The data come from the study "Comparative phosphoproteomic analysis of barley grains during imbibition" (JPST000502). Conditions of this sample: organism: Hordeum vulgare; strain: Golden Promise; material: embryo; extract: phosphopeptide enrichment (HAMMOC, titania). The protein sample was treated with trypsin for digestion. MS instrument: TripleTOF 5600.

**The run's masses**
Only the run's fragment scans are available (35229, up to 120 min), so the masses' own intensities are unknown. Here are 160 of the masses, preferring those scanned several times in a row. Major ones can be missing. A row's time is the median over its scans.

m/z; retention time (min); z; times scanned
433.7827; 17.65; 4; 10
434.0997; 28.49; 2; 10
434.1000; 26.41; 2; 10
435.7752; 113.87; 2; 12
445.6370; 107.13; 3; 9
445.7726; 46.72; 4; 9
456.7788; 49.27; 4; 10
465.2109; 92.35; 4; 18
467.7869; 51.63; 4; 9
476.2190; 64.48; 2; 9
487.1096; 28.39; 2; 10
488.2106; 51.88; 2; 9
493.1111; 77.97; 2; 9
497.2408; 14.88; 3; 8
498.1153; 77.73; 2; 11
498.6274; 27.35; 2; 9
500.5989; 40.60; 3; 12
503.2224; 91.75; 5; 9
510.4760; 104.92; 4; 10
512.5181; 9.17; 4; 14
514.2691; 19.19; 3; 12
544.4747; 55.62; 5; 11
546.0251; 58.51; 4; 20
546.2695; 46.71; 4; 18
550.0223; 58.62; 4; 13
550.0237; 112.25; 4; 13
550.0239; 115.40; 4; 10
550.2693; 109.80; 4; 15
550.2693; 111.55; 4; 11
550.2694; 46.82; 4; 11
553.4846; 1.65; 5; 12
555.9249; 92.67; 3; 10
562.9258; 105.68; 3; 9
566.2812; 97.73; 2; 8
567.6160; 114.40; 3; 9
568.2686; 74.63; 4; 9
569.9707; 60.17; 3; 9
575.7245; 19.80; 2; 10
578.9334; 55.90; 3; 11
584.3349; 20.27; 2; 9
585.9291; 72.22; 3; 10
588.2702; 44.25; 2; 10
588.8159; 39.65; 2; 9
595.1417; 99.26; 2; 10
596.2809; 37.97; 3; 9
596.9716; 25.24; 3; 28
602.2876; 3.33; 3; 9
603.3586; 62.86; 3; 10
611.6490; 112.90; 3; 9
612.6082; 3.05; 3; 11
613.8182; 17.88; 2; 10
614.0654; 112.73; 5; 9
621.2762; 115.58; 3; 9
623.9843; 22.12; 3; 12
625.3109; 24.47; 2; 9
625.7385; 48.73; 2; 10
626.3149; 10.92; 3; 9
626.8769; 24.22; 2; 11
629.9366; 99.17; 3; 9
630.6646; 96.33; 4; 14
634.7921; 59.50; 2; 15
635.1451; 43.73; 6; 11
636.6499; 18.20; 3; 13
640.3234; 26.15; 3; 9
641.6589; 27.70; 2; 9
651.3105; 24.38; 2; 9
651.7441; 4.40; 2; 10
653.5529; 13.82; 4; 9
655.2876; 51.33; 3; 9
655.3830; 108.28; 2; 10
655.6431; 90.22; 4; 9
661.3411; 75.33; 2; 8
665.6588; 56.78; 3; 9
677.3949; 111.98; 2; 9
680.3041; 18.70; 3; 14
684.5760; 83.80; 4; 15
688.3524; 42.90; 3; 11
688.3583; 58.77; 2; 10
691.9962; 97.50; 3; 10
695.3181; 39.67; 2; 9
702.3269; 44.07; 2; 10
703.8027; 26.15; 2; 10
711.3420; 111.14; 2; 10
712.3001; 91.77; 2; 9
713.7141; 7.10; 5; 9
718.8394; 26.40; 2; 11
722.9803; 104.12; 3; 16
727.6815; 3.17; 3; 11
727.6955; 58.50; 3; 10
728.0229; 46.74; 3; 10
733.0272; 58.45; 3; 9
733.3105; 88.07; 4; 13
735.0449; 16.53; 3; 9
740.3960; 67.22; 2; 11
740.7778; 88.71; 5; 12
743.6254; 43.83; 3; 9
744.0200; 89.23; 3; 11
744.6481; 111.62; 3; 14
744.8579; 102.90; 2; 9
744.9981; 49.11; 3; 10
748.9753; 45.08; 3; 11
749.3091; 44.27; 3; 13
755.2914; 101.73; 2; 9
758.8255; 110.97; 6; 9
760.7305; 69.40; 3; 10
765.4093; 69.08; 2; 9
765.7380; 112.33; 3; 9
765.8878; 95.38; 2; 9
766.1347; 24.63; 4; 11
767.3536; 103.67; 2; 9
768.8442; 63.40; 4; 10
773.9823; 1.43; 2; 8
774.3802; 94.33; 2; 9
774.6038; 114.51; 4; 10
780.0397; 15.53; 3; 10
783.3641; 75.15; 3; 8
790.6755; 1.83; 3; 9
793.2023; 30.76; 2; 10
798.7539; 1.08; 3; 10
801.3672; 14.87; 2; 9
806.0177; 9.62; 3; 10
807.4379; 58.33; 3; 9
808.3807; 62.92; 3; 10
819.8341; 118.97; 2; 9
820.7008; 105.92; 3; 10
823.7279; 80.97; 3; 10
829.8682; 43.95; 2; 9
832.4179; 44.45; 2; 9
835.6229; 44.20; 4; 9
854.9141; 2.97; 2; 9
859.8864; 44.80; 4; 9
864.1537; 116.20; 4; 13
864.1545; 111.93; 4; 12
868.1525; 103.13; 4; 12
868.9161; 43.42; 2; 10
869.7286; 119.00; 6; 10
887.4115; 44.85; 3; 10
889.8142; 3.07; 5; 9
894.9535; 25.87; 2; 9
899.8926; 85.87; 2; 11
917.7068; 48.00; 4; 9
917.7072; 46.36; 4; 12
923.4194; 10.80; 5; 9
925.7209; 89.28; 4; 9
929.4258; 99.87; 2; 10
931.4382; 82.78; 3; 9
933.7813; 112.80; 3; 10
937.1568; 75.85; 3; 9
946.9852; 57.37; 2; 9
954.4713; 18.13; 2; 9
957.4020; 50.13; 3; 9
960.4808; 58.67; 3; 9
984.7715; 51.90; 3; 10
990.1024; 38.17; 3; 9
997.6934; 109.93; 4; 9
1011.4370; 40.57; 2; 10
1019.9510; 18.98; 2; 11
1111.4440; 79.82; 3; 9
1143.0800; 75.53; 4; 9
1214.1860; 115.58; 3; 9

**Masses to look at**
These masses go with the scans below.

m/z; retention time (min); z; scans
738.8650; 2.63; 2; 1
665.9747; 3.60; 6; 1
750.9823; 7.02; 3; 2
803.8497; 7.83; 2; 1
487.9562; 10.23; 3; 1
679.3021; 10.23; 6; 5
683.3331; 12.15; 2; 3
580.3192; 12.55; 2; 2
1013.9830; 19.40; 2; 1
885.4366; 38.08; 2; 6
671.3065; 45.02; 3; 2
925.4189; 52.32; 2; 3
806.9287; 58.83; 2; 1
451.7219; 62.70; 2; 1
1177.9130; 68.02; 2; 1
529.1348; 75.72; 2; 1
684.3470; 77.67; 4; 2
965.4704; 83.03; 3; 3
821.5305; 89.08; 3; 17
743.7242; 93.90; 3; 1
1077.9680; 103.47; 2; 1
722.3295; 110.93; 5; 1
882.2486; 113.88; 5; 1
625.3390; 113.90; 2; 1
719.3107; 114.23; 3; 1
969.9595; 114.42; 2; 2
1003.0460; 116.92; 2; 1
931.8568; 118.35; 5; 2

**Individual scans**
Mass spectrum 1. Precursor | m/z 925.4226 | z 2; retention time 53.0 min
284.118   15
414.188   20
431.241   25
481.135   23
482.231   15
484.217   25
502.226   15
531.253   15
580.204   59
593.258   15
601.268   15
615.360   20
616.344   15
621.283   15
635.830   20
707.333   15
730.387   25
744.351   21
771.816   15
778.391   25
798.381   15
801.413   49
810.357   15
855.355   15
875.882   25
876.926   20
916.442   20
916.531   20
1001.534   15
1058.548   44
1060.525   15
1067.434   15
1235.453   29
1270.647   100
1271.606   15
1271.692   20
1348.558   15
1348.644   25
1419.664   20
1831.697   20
Possible identities:
#1 VPS(ph)TDPDGSLADLAAGQR: 65%
#2 VPST(ph)DPDGSLADLAAGQR: 35%
These differ only in where the modification sits.
Explained peaks for the first candidate: y4 at 431.241 | internal-PS(ph)TD at 481.135 | b5-98 at 482.231 | b5 at 580.204 | y6 at 615.360 | y13(2+) at 635.830 | y7 at 730.387 | y8 at 801.413 | y17(2+) at 875.882 | y10 at 1001.534 | y11 at 1058.548 | y13 at 1270.647 | b13 at 1348.558

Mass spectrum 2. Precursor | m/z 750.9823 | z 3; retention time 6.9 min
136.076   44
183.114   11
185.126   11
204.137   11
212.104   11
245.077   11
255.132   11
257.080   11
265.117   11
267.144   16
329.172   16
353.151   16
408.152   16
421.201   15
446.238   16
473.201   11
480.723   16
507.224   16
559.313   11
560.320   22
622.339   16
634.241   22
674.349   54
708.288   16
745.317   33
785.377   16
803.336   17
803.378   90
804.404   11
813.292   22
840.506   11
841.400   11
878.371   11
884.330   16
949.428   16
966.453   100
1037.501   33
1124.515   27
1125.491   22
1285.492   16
Possible identities:
#1 C(gsh)KFEEANSAYEDLNQGK: 80%
#2 other: 20%
Explained peaks: Y immonium at 136.076 | y2 at 204.137 | internal-ED at 245.077 | y4 at 446.238 | y5 at 559.313 | b9-18(2+) at 634.241 | y6 at 674.349 | parent-17(3+) at 745.317 | y7-18 at 785.377 | y7 at 803.378 | b4 at 813.292 | y8-17 at 949.428 | y8 at 966.453 | y9 at 1037.501 | y10 at 1124.515 | b9 at 1285.492

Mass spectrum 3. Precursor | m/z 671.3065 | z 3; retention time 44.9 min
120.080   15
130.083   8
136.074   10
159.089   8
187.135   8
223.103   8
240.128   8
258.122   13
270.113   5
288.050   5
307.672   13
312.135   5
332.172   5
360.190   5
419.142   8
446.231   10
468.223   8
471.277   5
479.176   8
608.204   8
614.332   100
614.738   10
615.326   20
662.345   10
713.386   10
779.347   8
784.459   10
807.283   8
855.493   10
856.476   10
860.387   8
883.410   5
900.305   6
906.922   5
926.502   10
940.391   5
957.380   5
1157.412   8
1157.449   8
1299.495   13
Possible identities:
#1 C(gsh)QYTVWAAAVPAGGGQK: 35%
#2 other: 65%
Explained peaks: y1-17 at 130.083 | Y immonium at 136.074 | W immonium at 159.089 | internal-WA at 258.122 | y7(2+) at 307.672 | y5 at 446.231 | y7 at 614.332 | y8 at 713.386 | b5 at 900.305 | y11 at 926.502 | b7 at 1157.449 | b9 at 1299.495

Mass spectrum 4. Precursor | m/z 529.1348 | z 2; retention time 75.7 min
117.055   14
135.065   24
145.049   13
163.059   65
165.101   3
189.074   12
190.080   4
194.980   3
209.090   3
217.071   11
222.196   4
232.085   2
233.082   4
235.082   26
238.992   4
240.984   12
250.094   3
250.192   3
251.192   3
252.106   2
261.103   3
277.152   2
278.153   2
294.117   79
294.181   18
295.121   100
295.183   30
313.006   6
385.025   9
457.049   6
Possible identities: none found

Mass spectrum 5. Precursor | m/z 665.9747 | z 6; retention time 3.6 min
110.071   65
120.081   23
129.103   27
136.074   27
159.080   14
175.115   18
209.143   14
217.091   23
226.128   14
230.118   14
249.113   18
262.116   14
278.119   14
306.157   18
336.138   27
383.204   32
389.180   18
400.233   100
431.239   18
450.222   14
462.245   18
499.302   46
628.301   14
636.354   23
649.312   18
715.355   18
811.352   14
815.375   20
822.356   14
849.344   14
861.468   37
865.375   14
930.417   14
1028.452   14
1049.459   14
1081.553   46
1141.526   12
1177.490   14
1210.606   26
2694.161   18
Possible identities:
#1 ESHHQTEVTQKPVFDHQDSFSNDSEGYGPAHVPQR: 90%
Explained peaks: H immonium at 110.071 | F immonium at 120.081 | Y immonium at 136.074 | internal-PAH at 306.157 | y3-17 at 383.204 | internal-YGPA at 389.180 | y3 at 400.233 | y8(2+) at 431.239 | internal-HVPQ at 462.245 | y4 at 499.302 | y5 at 636.354 | y12(2+) at 649.312 | b7 at 849.344 | y8 at 861.468 | b8-18 at 930.417 | b9 at 1049.459 | y10 at 1081.553 | y11 at 1210.606 | b23 at 2694.161

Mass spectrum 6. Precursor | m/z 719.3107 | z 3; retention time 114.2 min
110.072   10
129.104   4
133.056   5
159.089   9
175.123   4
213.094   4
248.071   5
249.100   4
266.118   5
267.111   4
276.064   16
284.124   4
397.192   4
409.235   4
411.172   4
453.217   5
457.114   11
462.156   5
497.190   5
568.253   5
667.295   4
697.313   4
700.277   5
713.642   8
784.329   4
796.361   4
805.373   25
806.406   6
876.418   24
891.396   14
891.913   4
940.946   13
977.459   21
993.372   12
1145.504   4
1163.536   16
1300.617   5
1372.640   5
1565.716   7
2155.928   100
Possible identities:
#1 N(deam)C(cam)VSEHGAHWTAGYC(cam)HLR: 99%
Explained peaks: H immonium at 110.072 | W immonium at 159.089 | a2 at 248.071 | b2 at 276.064 | b4 at 462.156 | b9(2+) at 497.190 | parent-17(3+) at 713.642 | y6 at 805.373 | y7 at 876.418 | y15(2+) at 891.396 | y16(2+) at 940.946 | y8 at 977.459 | b9 at 993.372 | y9 at 1163.536 | y10 at 1300.617 | y13 at 1565.716

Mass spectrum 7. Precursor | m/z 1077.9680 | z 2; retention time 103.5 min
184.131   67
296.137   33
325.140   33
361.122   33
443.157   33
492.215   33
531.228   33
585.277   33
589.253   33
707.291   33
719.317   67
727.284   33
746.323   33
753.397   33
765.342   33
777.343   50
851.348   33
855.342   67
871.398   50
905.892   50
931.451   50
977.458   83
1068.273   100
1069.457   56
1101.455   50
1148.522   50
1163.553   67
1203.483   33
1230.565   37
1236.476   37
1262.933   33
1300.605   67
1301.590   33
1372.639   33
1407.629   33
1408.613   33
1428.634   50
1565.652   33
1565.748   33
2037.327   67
Compared with scan 6, the neutral mass is about 0.99 Da lighter. Recurring here: scan 6's y8, y9, y10 and y13.
Possible identities:
#1 NC(cam)VSEHGAHWTAGYC(cam)HLR: 90%
Explained peaks: b6 at 727.284 | b8 at 855.342 | y8 at 977.458 | parent-17(2+) at 1069.457 | y9 at 1163.553 | y10 at 1300.605 | y12 at 1428.634 | y13 at 1565.748

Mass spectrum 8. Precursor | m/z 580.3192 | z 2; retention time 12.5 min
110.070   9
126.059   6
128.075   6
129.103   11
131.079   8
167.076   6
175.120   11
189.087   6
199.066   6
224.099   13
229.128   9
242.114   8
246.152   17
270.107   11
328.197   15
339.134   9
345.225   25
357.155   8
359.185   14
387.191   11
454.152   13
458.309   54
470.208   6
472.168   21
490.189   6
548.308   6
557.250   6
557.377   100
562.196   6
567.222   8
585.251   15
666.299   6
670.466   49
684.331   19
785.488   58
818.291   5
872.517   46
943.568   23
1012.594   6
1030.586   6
Possible identities:
#1 ESASDIVIVAR: 99%
Explained peaks: y1 at 175.120 | a2 at 189.087 | y2-17 at 229.128 | y2 at 246.152 | b3-18 at 270.107 | y3-17 at 328.197 | y3 at 345.225 | y4 at 458.309 | b5-18 at 472.168 | y5 at 557.377 | b6-18 at 585.251 | y6 at 670.466 | b7-18 at 684.331 | y7 at 785.488 | y8 at 872.517 | y9 at 943.568 | y10-18 at 1012.594 | y10 at 1030.586

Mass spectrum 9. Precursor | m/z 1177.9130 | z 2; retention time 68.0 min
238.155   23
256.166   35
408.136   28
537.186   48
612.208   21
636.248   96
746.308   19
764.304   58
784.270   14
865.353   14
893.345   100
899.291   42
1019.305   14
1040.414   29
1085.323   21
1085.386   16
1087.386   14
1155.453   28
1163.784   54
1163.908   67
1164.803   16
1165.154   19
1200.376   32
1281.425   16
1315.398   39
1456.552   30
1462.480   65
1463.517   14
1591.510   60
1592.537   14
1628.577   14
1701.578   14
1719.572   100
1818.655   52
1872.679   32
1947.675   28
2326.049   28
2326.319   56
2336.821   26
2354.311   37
Possible identities:
#1 DYEEVGAEFDDGEDGDEGDEY: 99%
Explained peaks: b3 at 408.136 | b4 at 537.186 | y5 at 612.208 | b5 at 636.248 | b7-18 at 746.308 | b7 at 764.304 | y7 at 784.270 | a8 at 865.353 | b8 at 893.345 | y8 at 899.291 | b9 at 1040.414 | b10 at 1155.453 | y11 at 1200.376 | y12 at 1315.398 | b13 at 1456.552 | y13 at 1462.480 | y14 at 1591.510 | b15 at 1628.577 | y16-18 at 1701.578 | y16 at 1719.572 | y17 at 1818.655 | b17 at 1872.679 | y18 at 1947.675

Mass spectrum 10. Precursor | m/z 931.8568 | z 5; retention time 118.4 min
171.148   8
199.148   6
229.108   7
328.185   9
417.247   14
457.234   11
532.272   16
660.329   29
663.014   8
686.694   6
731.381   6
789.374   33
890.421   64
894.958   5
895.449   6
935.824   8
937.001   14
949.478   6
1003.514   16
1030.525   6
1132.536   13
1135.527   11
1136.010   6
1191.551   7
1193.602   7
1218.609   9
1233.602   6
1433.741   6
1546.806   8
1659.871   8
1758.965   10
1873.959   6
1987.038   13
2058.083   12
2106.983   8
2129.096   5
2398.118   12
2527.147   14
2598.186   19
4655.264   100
Possible identities:
#1 VVEEVANAHGGRVDILVNNAAEQYVRPC(gsh)ITEITEQDLER: 80%
#2 other: 20%
Explained peaks: a2 at 171.148 | b3 at 328.185 | y3 at 417.247 | b4 at 457.234 | y4 at 532.272 | y5 at 660.329 | b19(3+) at 663.014 | b20(3+) at 686.694 | y6 at 789.374 | y7 at 890.421 | b18(2+) at 937.001 | b9 at 949.478 | y8 at 1003.514 | y9 at 1132.536 | y16(2+) at 1135.527 | b23(2+) at 1193.602 | y10 at 1233.602 | b14 at 1433.741 | b15 at 1546.806 | b16 at 1659.871 | b17 at 1758.965 | b19 at 1987.038 | b20 at 2058.083 | y15 at 2106.983 | b21 at 2129.096 | y17 at 2398.118 | y18 at 2527.147 | y19 at 2598.186 | parent at 4655.264

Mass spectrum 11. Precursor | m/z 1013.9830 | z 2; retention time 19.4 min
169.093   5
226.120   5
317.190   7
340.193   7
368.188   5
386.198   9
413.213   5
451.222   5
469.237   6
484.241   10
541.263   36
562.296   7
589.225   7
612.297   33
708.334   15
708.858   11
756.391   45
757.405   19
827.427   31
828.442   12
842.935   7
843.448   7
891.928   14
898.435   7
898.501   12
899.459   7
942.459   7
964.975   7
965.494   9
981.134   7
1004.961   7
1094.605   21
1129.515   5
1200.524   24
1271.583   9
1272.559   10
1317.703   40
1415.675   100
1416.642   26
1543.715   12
Possible identities:
#1 (ac)-TTPAAGAPGS(ph)PVAAPDQVAAR: 90%
Explained peaks: internal-GAP at 226.120 | y3 at 317.190 | b5 at 484.241 | b6 at 541.263 | b7 at 612.297 | y14(2+) at 708.334 | y7 at 756.391 | y8 at 827.427 | y19-98(2+) at 842.935 | y19(2+) at 891.928 | y20(2+) at 942.459 | parent-18(2+) at 1004.961 | y11 at 1094.605 | b13 at 1200.524 | b14 at 1271.583 | y14-98 at 1317.703 | y14 at 1415.675 | y16 at 1543.715

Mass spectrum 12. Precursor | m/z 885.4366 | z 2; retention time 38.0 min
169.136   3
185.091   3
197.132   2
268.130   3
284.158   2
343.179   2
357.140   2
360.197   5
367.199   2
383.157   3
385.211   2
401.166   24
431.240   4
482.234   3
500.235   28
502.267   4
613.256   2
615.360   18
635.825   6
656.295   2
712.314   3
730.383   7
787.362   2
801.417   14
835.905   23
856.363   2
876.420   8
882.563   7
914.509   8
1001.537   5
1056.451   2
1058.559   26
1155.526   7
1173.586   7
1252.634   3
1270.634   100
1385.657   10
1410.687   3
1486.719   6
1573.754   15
Possible identities:
#1 VPSTDPDGSLADLAAGQR: 99%
Explained peaks: a2 at 169.136 | internal-PS at 185.091 | b2 at 197.132 | b3 at 284.158 | y3-17 at 343.179 | internal-PDGS at 357.140 | y3 at 360.197 | b4-18 at 367.199 | b4 at 385.211 | internal-PSTD at 401.166 | y4 at 431.240 | b5-18 at 482.234 | b5 at 500.235 | y5 at 502.267 | y6 at 615.360 | y13(2+) at 635.825 | b7 at 712.314 | y7 at 730.383 | y16(2+) at 787.362 | y8 at 801.417 | y17(2+) at 835.905 | b9 at 856.363 | parent-18(2+) at 876.420 | y9 at 914.509 | y10 at 1001.537 | y11 at 1058.559 | b12 at 1155.526 | y12 at 1173.586 | y13-18 at 1252.634 | y13 at 1270.634 | y14 at 1385.657 | b15 at 1410.687 | y15 at 1486.719 | y16 at 1573.754

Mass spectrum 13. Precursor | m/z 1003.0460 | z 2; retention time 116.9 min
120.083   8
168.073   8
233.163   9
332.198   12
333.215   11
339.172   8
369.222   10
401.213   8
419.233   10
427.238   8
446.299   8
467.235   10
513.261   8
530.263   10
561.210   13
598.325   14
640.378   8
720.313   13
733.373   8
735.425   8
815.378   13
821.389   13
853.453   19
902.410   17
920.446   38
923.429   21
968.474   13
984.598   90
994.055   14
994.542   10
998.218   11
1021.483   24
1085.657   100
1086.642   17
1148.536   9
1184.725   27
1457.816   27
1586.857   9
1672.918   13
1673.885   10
Possible identities:
#1 FIASEGDTVTPGTIVAIVSK: 90%
Explained peaks: F immonium at 120.083 | a2 at 233.163 | b3 at 332.198 | y3 at 333.215 | b4-18 at 401.213 | b4 at 419.233 | y4 at 446.299 | b5-18 at 530.263 | b7 at 720.313 | b9-18 at 902.410 | b9 at 920.446 | y10 at 984.598 | parent-18(2+) at 994.055 | parent-17(2+) at 994.542 | b10 at 1021.483 | y11 at 1085.657 | y12 at 1184.725 | y15 at 1457.816 | y16 at 1586.857 | y17 at 1673.885

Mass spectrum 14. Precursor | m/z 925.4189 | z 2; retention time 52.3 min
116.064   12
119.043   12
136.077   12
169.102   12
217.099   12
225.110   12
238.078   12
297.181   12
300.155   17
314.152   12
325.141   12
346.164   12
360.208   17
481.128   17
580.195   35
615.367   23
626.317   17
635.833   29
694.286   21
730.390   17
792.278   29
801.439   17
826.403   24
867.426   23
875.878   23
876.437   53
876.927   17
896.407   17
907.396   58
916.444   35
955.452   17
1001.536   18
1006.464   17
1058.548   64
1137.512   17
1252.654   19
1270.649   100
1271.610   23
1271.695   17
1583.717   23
Possible identities:
#1 VPS(ph)TDPDGSLADLAAGQR: 45%
#2 VPST(ph)DPDGSLADLAAGQR: 45%
These differ only in where the modification sits.
Explained peaks for the first candidate: internal-LAD at 300.155 | b5 at 580.195 | y6 at 615.367 | y13(2+) at 635.833 | y7 at 730.390 | b7 at 792.278 | y17(2+) at 875.878 | parent-98(2+) at 876.437 | y10 at 1001.536 | y11 at 1058.548 | b12-98 at 1137.512 | y13 at 1270.649

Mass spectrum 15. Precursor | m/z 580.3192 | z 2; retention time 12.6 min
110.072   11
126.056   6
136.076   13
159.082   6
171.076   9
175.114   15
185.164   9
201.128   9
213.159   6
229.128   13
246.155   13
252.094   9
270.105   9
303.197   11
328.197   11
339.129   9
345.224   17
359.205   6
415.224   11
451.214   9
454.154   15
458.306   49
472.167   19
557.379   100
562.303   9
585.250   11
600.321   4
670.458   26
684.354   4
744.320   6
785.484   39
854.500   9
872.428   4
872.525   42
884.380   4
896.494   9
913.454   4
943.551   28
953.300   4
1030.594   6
Same precursor as scan 8 and at about the same time. The peaks in common include scan 8's y3, y4, y5, y6, y7, y8, y9 and y10.
Possible identities:
#1 ESASDIVIVAR: 99%
Explained peaks: internal-IV-28 at 185.164 | internal-IV at 213.159 | y2-17 at 229.128 | y2 at 246.155 | b3-18 at 270.105 | y3-17 at 328.197 | y3 at 345.224 | y4 at 458.306 | b5-18 at 472.167 | y5 at 557.379 | b6-18 at 585.250 | y6 at 670.458 | y7 at 785.484 | y8-18 at 854.500 | y8 at 872.525 | y9 at 943.551 | y10 at 1030.594

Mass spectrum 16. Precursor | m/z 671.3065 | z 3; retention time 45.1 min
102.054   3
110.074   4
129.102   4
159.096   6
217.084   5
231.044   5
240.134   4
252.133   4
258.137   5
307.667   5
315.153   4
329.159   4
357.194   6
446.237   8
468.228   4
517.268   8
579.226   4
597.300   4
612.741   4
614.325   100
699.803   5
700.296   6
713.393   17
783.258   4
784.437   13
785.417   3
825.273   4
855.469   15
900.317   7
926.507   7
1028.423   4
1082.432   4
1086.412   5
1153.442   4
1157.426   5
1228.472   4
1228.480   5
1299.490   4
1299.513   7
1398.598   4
Possible identities:
#1 C(gsh)QYTVWAAAVPAGGGQK: 85%
#2 other: 15%
Explained peaks: y1-18 at 129.102 | y7(2+) at 307.667 | internal-WAA at 329.159 | y8(2+) at 357.194 | y5 at 446.237 | y6 at 517.268 | y7-17 at 597.300 | y7 at 614.325 | y8 at 713.393 | b4-18 at 783.258 | y9 at 784.437 | y10 at 855.469 | b5 at 900.317 | y11 at 926.507 | b6 at 1086.412 | b7 at 1157.426 | b8 at 1228.480 | b9 at 1299.513 | b10 at 1398.598

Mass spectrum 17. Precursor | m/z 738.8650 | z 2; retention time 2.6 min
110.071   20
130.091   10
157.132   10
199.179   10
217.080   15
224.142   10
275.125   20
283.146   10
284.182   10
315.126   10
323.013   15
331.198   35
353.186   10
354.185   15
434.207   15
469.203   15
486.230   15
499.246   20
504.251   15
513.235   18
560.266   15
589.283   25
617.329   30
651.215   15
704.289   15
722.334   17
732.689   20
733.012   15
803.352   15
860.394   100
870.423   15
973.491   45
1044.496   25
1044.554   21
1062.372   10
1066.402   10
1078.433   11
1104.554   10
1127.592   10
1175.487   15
Possible identities:
#1 TAIM(ox)AIGVDEEPSK: 90%
Explained peaks: y3 at 331.198 | b5-18 at 486.230 | b5 at 504.251 | y5 at 589.283 | b6 at 617.329 | y8 at 860.394 | b9-18 at 870.423 | y9 at 973.491

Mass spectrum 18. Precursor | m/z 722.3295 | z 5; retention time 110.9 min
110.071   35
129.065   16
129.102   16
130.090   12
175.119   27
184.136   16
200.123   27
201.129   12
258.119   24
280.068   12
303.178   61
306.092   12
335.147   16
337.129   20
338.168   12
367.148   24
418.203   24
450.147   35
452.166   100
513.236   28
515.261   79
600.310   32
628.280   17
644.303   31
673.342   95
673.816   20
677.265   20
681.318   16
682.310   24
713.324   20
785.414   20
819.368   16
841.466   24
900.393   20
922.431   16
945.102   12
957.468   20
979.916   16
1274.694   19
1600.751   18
Possible identities: no reliable match

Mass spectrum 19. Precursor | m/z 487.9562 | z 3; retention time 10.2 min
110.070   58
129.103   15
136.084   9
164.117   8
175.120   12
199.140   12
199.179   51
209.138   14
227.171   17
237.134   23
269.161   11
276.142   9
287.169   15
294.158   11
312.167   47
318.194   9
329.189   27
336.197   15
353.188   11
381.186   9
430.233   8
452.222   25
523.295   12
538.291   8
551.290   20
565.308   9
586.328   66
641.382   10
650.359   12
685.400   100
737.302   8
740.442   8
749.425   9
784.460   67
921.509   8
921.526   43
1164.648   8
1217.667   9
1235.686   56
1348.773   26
Possible identities:
#1 ILASGVHVVVGTPGR: 99%
Explained peaks: H immonium at 110.070 | y1 at 175.120 | a2 at 199.179 | internal-VH-28 at 209.138 | b2 at 227.171 | internal-VH at 237.134 | internal-GVH at 294.158 | y3-17 at 312.167 | y3 at 329.189 | internal-SGVH at 381.186 | y4 at 430.233 | y6 at 586.328 | y7 at 685.400 | y8 at 784.460 | y9 at 921.526 | y12 at 1164.648 | y13-18 at 1217.667 | y13 at 1235.686 | y14 at 1348.773

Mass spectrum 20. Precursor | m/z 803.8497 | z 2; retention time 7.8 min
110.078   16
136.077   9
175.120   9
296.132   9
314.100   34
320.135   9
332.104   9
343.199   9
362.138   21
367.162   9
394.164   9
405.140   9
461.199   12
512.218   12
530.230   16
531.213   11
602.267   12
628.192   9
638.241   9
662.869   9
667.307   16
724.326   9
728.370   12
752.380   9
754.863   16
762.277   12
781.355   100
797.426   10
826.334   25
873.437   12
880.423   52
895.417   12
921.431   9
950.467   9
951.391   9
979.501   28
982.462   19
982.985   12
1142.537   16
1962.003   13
Possible identities:
#1 APS(ph)EYVVGGGGTGGYR: 90%
Explained peaks: Y immonium at 136.077 | y1 at 175.120 | b4-98 at 367.162 | b5-98 at 530.230 | b5 at 628.192 | y7 at 667.307 | y8 at 724.326 | b7-98 at 728.370 | parent-98(2+) at 754.863 | y9 at 781.355 | b7 at 826.334 | y10 at 880.423 | y11 at 979.501 | y12 at 1142.537

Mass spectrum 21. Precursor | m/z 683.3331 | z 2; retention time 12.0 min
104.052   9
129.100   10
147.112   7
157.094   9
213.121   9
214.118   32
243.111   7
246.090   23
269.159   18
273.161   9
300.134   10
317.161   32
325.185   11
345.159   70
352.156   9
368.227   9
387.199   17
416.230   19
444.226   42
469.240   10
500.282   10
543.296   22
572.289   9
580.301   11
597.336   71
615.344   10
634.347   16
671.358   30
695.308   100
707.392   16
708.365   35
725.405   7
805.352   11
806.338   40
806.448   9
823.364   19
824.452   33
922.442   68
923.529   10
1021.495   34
Possible identities:
#1 VGGMVVQPLNS(ph)GK: 99%
Explained peaks: M immonium at 104.052 | a2 at 129.100 | y1 at 147.112 | b3 at 214.118 | internal-GGM at 246.090 | a4 at 317.161 | internal-VQP at 325.185 | b4 at 345.159 | y4-98 at 387.199 | a5 at 416.230 | b5 at 444.226 | y5-98 at 500.282 | b6 at 543.296 | y6-98 at 597.336 | parent-98(2+) at 634.347 | b7 at 671.358 | y6 at 695.308 | y7-98 at 725.405 | y7-18 at 805.352 | y7-17 at 806.338 | y7 at 823.364 | y8-98 at 824.452 | y8 at 922.442 | y9-98 at 923.529 | y9 at 1021.495

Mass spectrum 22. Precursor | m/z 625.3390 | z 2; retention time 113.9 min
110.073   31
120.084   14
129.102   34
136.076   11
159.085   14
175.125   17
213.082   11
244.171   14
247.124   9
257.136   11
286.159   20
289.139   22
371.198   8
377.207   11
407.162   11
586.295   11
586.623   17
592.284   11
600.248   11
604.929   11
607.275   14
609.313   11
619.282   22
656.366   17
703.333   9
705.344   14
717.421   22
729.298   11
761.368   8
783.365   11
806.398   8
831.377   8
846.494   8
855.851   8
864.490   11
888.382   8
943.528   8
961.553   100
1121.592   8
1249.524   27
Possible identities:
#1 KC(cam)PFTGTVAIR: 90%
Explained peaks: F immonium at 120.084 | y7 at 717.421 | y8-18 at 846.494 | y8 at 864.490 | y9-18 at 943.528 | y9 at 961.553 | y10 at 1121.592

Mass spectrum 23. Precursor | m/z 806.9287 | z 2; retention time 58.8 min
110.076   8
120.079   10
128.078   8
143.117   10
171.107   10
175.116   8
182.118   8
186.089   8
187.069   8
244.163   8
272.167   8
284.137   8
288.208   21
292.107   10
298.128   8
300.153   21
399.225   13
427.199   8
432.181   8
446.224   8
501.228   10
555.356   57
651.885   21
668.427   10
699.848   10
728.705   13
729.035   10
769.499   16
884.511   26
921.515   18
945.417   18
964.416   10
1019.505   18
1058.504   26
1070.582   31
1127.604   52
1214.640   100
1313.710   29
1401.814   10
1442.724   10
Possible identities:
#1 AVEVSGGEDTLPAVLR: 99%
Explained peaks: a2 at 143.117 | y1 at 175.116 | internal-GE at 187.069 | y2 at 288.208 | b3 at 300.153 | b4 at 399.225 | y5 at 555.356 | y7 at 769.499 | y8 at 884.511 | b10 at 945.417 | b11 at 1058.504 | y10 at 1070.582 | y11 at 1127.604 | y12 at 1214.640 | y13 at 1313.710 | y14 at 1442.724

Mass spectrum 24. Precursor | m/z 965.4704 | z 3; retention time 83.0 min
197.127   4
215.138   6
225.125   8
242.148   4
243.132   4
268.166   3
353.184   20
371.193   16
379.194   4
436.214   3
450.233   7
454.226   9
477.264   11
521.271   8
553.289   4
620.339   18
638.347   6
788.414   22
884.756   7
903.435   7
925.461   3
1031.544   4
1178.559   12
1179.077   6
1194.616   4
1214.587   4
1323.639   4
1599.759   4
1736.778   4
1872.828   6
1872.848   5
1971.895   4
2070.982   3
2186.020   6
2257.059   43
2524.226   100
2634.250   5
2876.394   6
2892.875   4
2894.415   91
Possible identities:
#1 EIQPAVADVVSADEFEYKDPVDGSVSK: 99%
Explained peaks: internal-PV at 197.127 | a2 at 215.138 | b2-18 at 225.125 | internal-IQ at 242.148 | b2 at 243.132 | internal-PAV at 268.166 | b3-18 at 353.184 | b3 at 371.193 | b4-18 at 450.233 | internal-PAVAD at 454.226 | y5 at 477.264 | b5-18 at 521.271 | b6-18 at 620.339 | b6 at 638.347 | y8 at 788.414 | y25(3+) at 884.756 | y9 at 903.435 | y10 at 1031.544 | y22(2+) at 1178.559 | y11 at 1194.616 | y12 at 1323.639 | y14 at 1599.759 | y17 at 1872.848 | y18 at 1971.895 | y19 at 2070.982 | y20 at 2186.020 | y21 at 2257.059 | y24 at 2524.226 | y25-18 at 2634.250

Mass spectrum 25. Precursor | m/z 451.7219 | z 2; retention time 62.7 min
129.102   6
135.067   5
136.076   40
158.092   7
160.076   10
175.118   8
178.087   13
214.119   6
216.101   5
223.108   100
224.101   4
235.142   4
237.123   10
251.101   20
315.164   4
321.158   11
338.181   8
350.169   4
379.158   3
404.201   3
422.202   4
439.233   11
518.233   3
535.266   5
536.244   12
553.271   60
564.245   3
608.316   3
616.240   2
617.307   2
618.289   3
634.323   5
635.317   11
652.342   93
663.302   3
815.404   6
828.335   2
Possible identities:
#1 SYVNTYR: 99%
Explained peaks: Y immonium at 136.076 | y1-17 at 158.092 | y1 at 175.118 | internal-VN at 214.119 | a2 at 223.108 | b2 at 251.101 | internal-VNT at 315.164 | y2-17 at 321.158 | y2 at 338.181 | b3 at 350.169 | internal-NTY at 379.158 | y3-17 at 422.202 | y3 at 439.233 | y4-18 at 535.266 | y4-17 at 536.244 | y4 at 553.271 | y5-18 at 634.323 | y5-17 at 635.317 | y5 at 652.342 | y6 at 815.404

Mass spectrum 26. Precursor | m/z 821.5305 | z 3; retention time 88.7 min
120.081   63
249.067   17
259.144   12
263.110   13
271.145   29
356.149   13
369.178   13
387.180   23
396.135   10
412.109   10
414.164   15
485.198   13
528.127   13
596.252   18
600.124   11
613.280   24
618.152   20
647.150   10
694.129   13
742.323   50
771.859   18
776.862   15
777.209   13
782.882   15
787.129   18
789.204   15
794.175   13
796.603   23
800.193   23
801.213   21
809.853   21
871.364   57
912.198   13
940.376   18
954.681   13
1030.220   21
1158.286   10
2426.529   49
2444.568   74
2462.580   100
Possible identities: no reliable match

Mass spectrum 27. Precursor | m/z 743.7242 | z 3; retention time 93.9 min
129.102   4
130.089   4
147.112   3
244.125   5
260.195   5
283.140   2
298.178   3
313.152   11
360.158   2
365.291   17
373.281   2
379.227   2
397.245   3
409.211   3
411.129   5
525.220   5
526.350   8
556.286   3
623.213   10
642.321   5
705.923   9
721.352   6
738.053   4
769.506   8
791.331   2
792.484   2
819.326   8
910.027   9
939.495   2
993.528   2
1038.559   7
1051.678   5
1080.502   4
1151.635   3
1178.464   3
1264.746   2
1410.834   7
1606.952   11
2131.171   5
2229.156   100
Possible identities:
#1 KDS(ph)PDPVPFDGPKPLSVILK: 90%
Explained peaks: y1-18 at 129.102 | y1-17 at 130.089 | y1 at 147.112 | b2 at 244.125 | y2 at 260.195 | internal-PLS at 298.178 | b3-98 at 313.152 | y3 at 373.281 | internal-PLSV at 397.245 | b3 at 411.129 | b5-98 at 525.220 | y10(2+) at 526.350 | b5 at 623.213 | internal-PFDGPK at 642.321 | y13(2+) at 705.923 | b7-98 at 721.352 | parent-17(3+) at 738.053 | y7 at 769.506 | a7 at 791.331 | b7 at 819.326 | y17(2+) at 910.027 | y18(2+) at 993.528 | y10 at 1051.678 | b10-98 at 1080.502 | b10 at 1178.464 | y13 at 1410.834 | y15 at 1606.952 | parent at 2229.156

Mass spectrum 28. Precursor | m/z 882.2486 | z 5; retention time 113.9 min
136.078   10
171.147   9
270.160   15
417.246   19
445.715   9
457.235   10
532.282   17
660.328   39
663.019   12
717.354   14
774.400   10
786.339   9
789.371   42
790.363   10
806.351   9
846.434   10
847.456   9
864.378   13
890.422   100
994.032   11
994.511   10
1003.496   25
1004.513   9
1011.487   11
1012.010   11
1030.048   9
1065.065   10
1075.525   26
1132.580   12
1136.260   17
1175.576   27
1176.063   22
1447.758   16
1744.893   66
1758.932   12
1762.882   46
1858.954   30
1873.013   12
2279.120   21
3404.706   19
Possible identities:
#1 VVEEVANAHGGRVDILVNNAAEQYVRPC(cam)ITEITEQDLER: 90%
Explained peaks: Y immonium at 136.078 | a2 at 171.147 | y3 at 417.246 | y7(2+) at 445.715 | b4 at 457.235 | y4 at 532.282 | y5 at 660.328 | b19(3+) at 663.019 | b14(2+) at 717.354 | y6 at 789.371 | y7 at 890.422 | b19(2+) at 994.032 | y8 at 1003.496 | y16(2+) at 1011.487 | b21(2+) at 1065.065 | y17(2+) at 1075.525 | y19(2+) at 1175.576 | b17 at 1758.932 | y15 at 1858.954 | b18 at 1873.013 | y18 at 2279.120 | b31 at 3404.706

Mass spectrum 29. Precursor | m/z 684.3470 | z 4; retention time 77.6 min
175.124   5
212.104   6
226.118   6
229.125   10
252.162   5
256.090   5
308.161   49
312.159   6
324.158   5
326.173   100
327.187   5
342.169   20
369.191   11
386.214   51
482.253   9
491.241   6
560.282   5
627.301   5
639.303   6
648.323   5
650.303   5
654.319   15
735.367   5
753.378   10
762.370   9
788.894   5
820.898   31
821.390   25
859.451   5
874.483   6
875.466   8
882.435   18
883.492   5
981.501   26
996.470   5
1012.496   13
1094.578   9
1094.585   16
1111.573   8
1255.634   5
Possible identities:
#1 DKPNAQVEVIPVDAM(ox)VHLNFDPNR: 90%
Explained peaks: internal-PN at 212.104 | b2-18 at 226.118 | b3-17 at 324.158 | y3-17 at 369.191 | y3 at 386.214 | b9-18(2+) at 482.253 | y5 at 648.323 | b6 at 654.319 | b7-18 at 735.367 | b7 at 753.378 | y14-64(2+) at 788.894 | y14(2+) at 820.898 | b8 at 882.435 | b9 at 981.501 | y8 at 1012.496 | b10 at 1094.585 | y9 at 1111.573

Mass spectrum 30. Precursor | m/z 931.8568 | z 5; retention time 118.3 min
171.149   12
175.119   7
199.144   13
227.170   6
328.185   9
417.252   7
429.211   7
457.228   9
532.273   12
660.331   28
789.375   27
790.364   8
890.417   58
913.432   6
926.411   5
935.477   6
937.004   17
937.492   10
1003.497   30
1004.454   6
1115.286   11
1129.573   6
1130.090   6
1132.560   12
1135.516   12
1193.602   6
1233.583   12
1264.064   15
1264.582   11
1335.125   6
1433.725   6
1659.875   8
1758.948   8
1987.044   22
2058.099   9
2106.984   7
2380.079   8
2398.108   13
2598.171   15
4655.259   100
Compared with scan 28, this peptide measures about 248.04 Da heavier. The peaks in common include that scan's b4, b17, y3, y4, y5, y6, y7 and y8. Moved by the same mass, divided by the ion's charge: that scan's y15 to 2106.984, y16(2+) to 1135.516.
Possible identities:
#1 VVEEVANAHGGRVDILVNNAAEQYVRPC(gsh)ITEITEQDLER: 85%
#2 other: 15%
Explained peaks: a2 at 171.149 | y1 at 175.119 | b2 at 199.144 | b3 at 328.185 | y3 at 417.252 | b4 at 457.228 | y4 at 532.273 | y5 at 660.331 | y6 at 789.375 | y7 at 890.417 | y13(2+) at 926.411 | b26(3+) at 935.477 | b18(2+) at 937.004 | y8 at 1003.497 | y14(2+) at 1004.454 | b22(2+) at 1129.573 | y9 at 1132.560 | y16(2+) at 1135.516 | b23(2+) at 1193.602 | y10 at 1233.583 | y18(2+) at 1264.064 | y20(2+) at 1335.125 | b14 at 1433.725 | b16 at 1659.875 | b17 at 1758.948 | b19 at 1987.044 | b20 at 2058.099 | y15 at 2106.984 | y17-18 at 2380.079 | y17 at 2398.108 | y19 at 2598.171 | parent at 4655.259

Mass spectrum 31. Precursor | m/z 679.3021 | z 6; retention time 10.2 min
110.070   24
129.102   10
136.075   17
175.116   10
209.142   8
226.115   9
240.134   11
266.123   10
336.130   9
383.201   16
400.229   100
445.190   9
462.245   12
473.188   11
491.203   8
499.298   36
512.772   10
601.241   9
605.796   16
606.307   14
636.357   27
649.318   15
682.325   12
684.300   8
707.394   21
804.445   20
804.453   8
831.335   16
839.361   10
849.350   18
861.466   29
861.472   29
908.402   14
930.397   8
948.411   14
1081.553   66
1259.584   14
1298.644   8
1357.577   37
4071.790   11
Possible identities:
#1 ESHHQTEVTQKPVFDHQDS(ph)FSNDSEGYGPAHVPQR: 35%
#2 ESHHQTEVTQKPVFDHQDSFS(ph)NDSEGYGPAHVPQR: 30%
#3 ESHHQTEVT(ph)QKPVFDHQDSFSNDSEGYGPAHVPQR: 20%
These differ only in where the modification sits.
Explained peaks for the first candidate: H immonium at 110.070 | Y immonium at 136.075 | y1 at 175.116 | internal-HQ at 266.123 | b3-18 at 336.130 | y3-17 at 383.201 | y3 at 400.229 | internal-HVPQ at 462.245 | b4-18 at 473.188 | b4 at 491.203 | y4 at 499.298 | y9(2+) at 512.772 | b5-18 at 601.241 | y11(2+) at 605.796 | y5 at 636.357 | y12(2+) at 649.318 | y6 at 707.394 | y7 at 804.445 | b7-18 at 831.335 | b7 at 849.350 | y8 at 861.466 | b8-18 at 930.397 | b8 at 948.411 | y10 at 1081.553

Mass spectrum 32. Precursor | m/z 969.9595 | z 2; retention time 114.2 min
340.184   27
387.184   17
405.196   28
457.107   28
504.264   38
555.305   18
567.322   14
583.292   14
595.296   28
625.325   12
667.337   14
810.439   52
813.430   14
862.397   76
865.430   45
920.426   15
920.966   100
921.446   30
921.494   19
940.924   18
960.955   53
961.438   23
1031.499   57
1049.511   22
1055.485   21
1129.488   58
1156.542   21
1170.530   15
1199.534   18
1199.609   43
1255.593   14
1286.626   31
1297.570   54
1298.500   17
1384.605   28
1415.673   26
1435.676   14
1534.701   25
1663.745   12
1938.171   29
Possible identities:
#1 SKPIESPAPS(ph)PTYVEEK: 99%
Explained peaks: internal-PIE at 340.184 | y3-18 at 387.184 | y3 at 405.196 | y4 at 504.264 | b5 at 555.305 | b6-17 at 625.325 | y5 at 667.337 | b8 at 810.439 | y15(2+) at 862.397 | y7 at 865.430 | parent-98(2+) at 920.966 | parent-18(2+) at 960.955 | parent-17(2+) at 961.438 | y9-98 at 1031.499 | y9 at 1129.488 | y11-98 at 1199.609 | y12-98 at 1286.626 | y11 at 1297.570 | y12 at 1384.605 | y13-98 at 1415.673 | b13 at 1435.676 | b14 at 1534.701 | b15 at 1663.745

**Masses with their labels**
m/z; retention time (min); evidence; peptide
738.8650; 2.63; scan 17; TAIM(ox)AIGVDEEPSK
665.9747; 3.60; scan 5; ESHHQTEVTQKPVFDHQDSFSNDSEGYGPAHVPQR
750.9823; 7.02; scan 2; C(gsh)KFEEANSAYEDLNQGK (uncertain)
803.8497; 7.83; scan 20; APS(ph)EYVVGGGGTGGYR
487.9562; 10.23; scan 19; ILASGVHVVVGTPGR
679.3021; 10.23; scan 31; ESHHQTEVTQKPVFDHQDS(ph)FSNDSEGYGPAHVPQR (site uncertain)
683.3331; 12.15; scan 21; VGGMVVQPLNS(ph)GK
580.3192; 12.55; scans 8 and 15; ESASDIVIVAR
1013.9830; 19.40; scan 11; (ac)-TTPAAGAPGS(ph)PVAAPDQVAAR
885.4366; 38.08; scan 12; VPSTDPDGSLADLAAGQR
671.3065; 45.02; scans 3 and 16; C(gsh)QYTVWAAAVPAGGGQK
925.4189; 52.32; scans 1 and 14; VPS(ph)TDPDGSLADLAAGQR (site uncertain)
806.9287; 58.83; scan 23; AVEVSGGEDTLPAVLR
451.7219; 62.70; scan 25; SYVNTYR
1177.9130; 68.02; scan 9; DYEEVGAEFDDGEDGDEGDEY
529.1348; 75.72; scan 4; unassigned
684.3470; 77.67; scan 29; DKPNAQVEVIPVDAM(ox)VHLNFDPNR
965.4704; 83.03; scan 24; EIQPAVADVVSADEFEYKDPVDGSVSK
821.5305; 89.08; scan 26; unassigned
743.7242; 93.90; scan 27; KDS(ph)PDPVPFDGPKPLSVILK
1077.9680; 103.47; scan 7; NC(cam)VSEHGAHWTAGYC(cam)HLR
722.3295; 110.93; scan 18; unassigned
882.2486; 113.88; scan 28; VVEEVANAHGGRVDILVNNAAEQYVRPC(cam)ITEITEQDLER
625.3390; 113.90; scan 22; KC(cam)PFTGTVAIR
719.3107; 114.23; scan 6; N(deam)C(cam)VSEHGAHWTAGYC(cam)HLR
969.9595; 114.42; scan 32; SKPIESPAPS(ph)PTYVEEK
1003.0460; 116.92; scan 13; FIASEGDTVTPGTIVAIVSK
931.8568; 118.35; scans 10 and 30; VVEEVANAHGGRVDILVNNAAEQYVRPC(gsh)ITEITEQDLER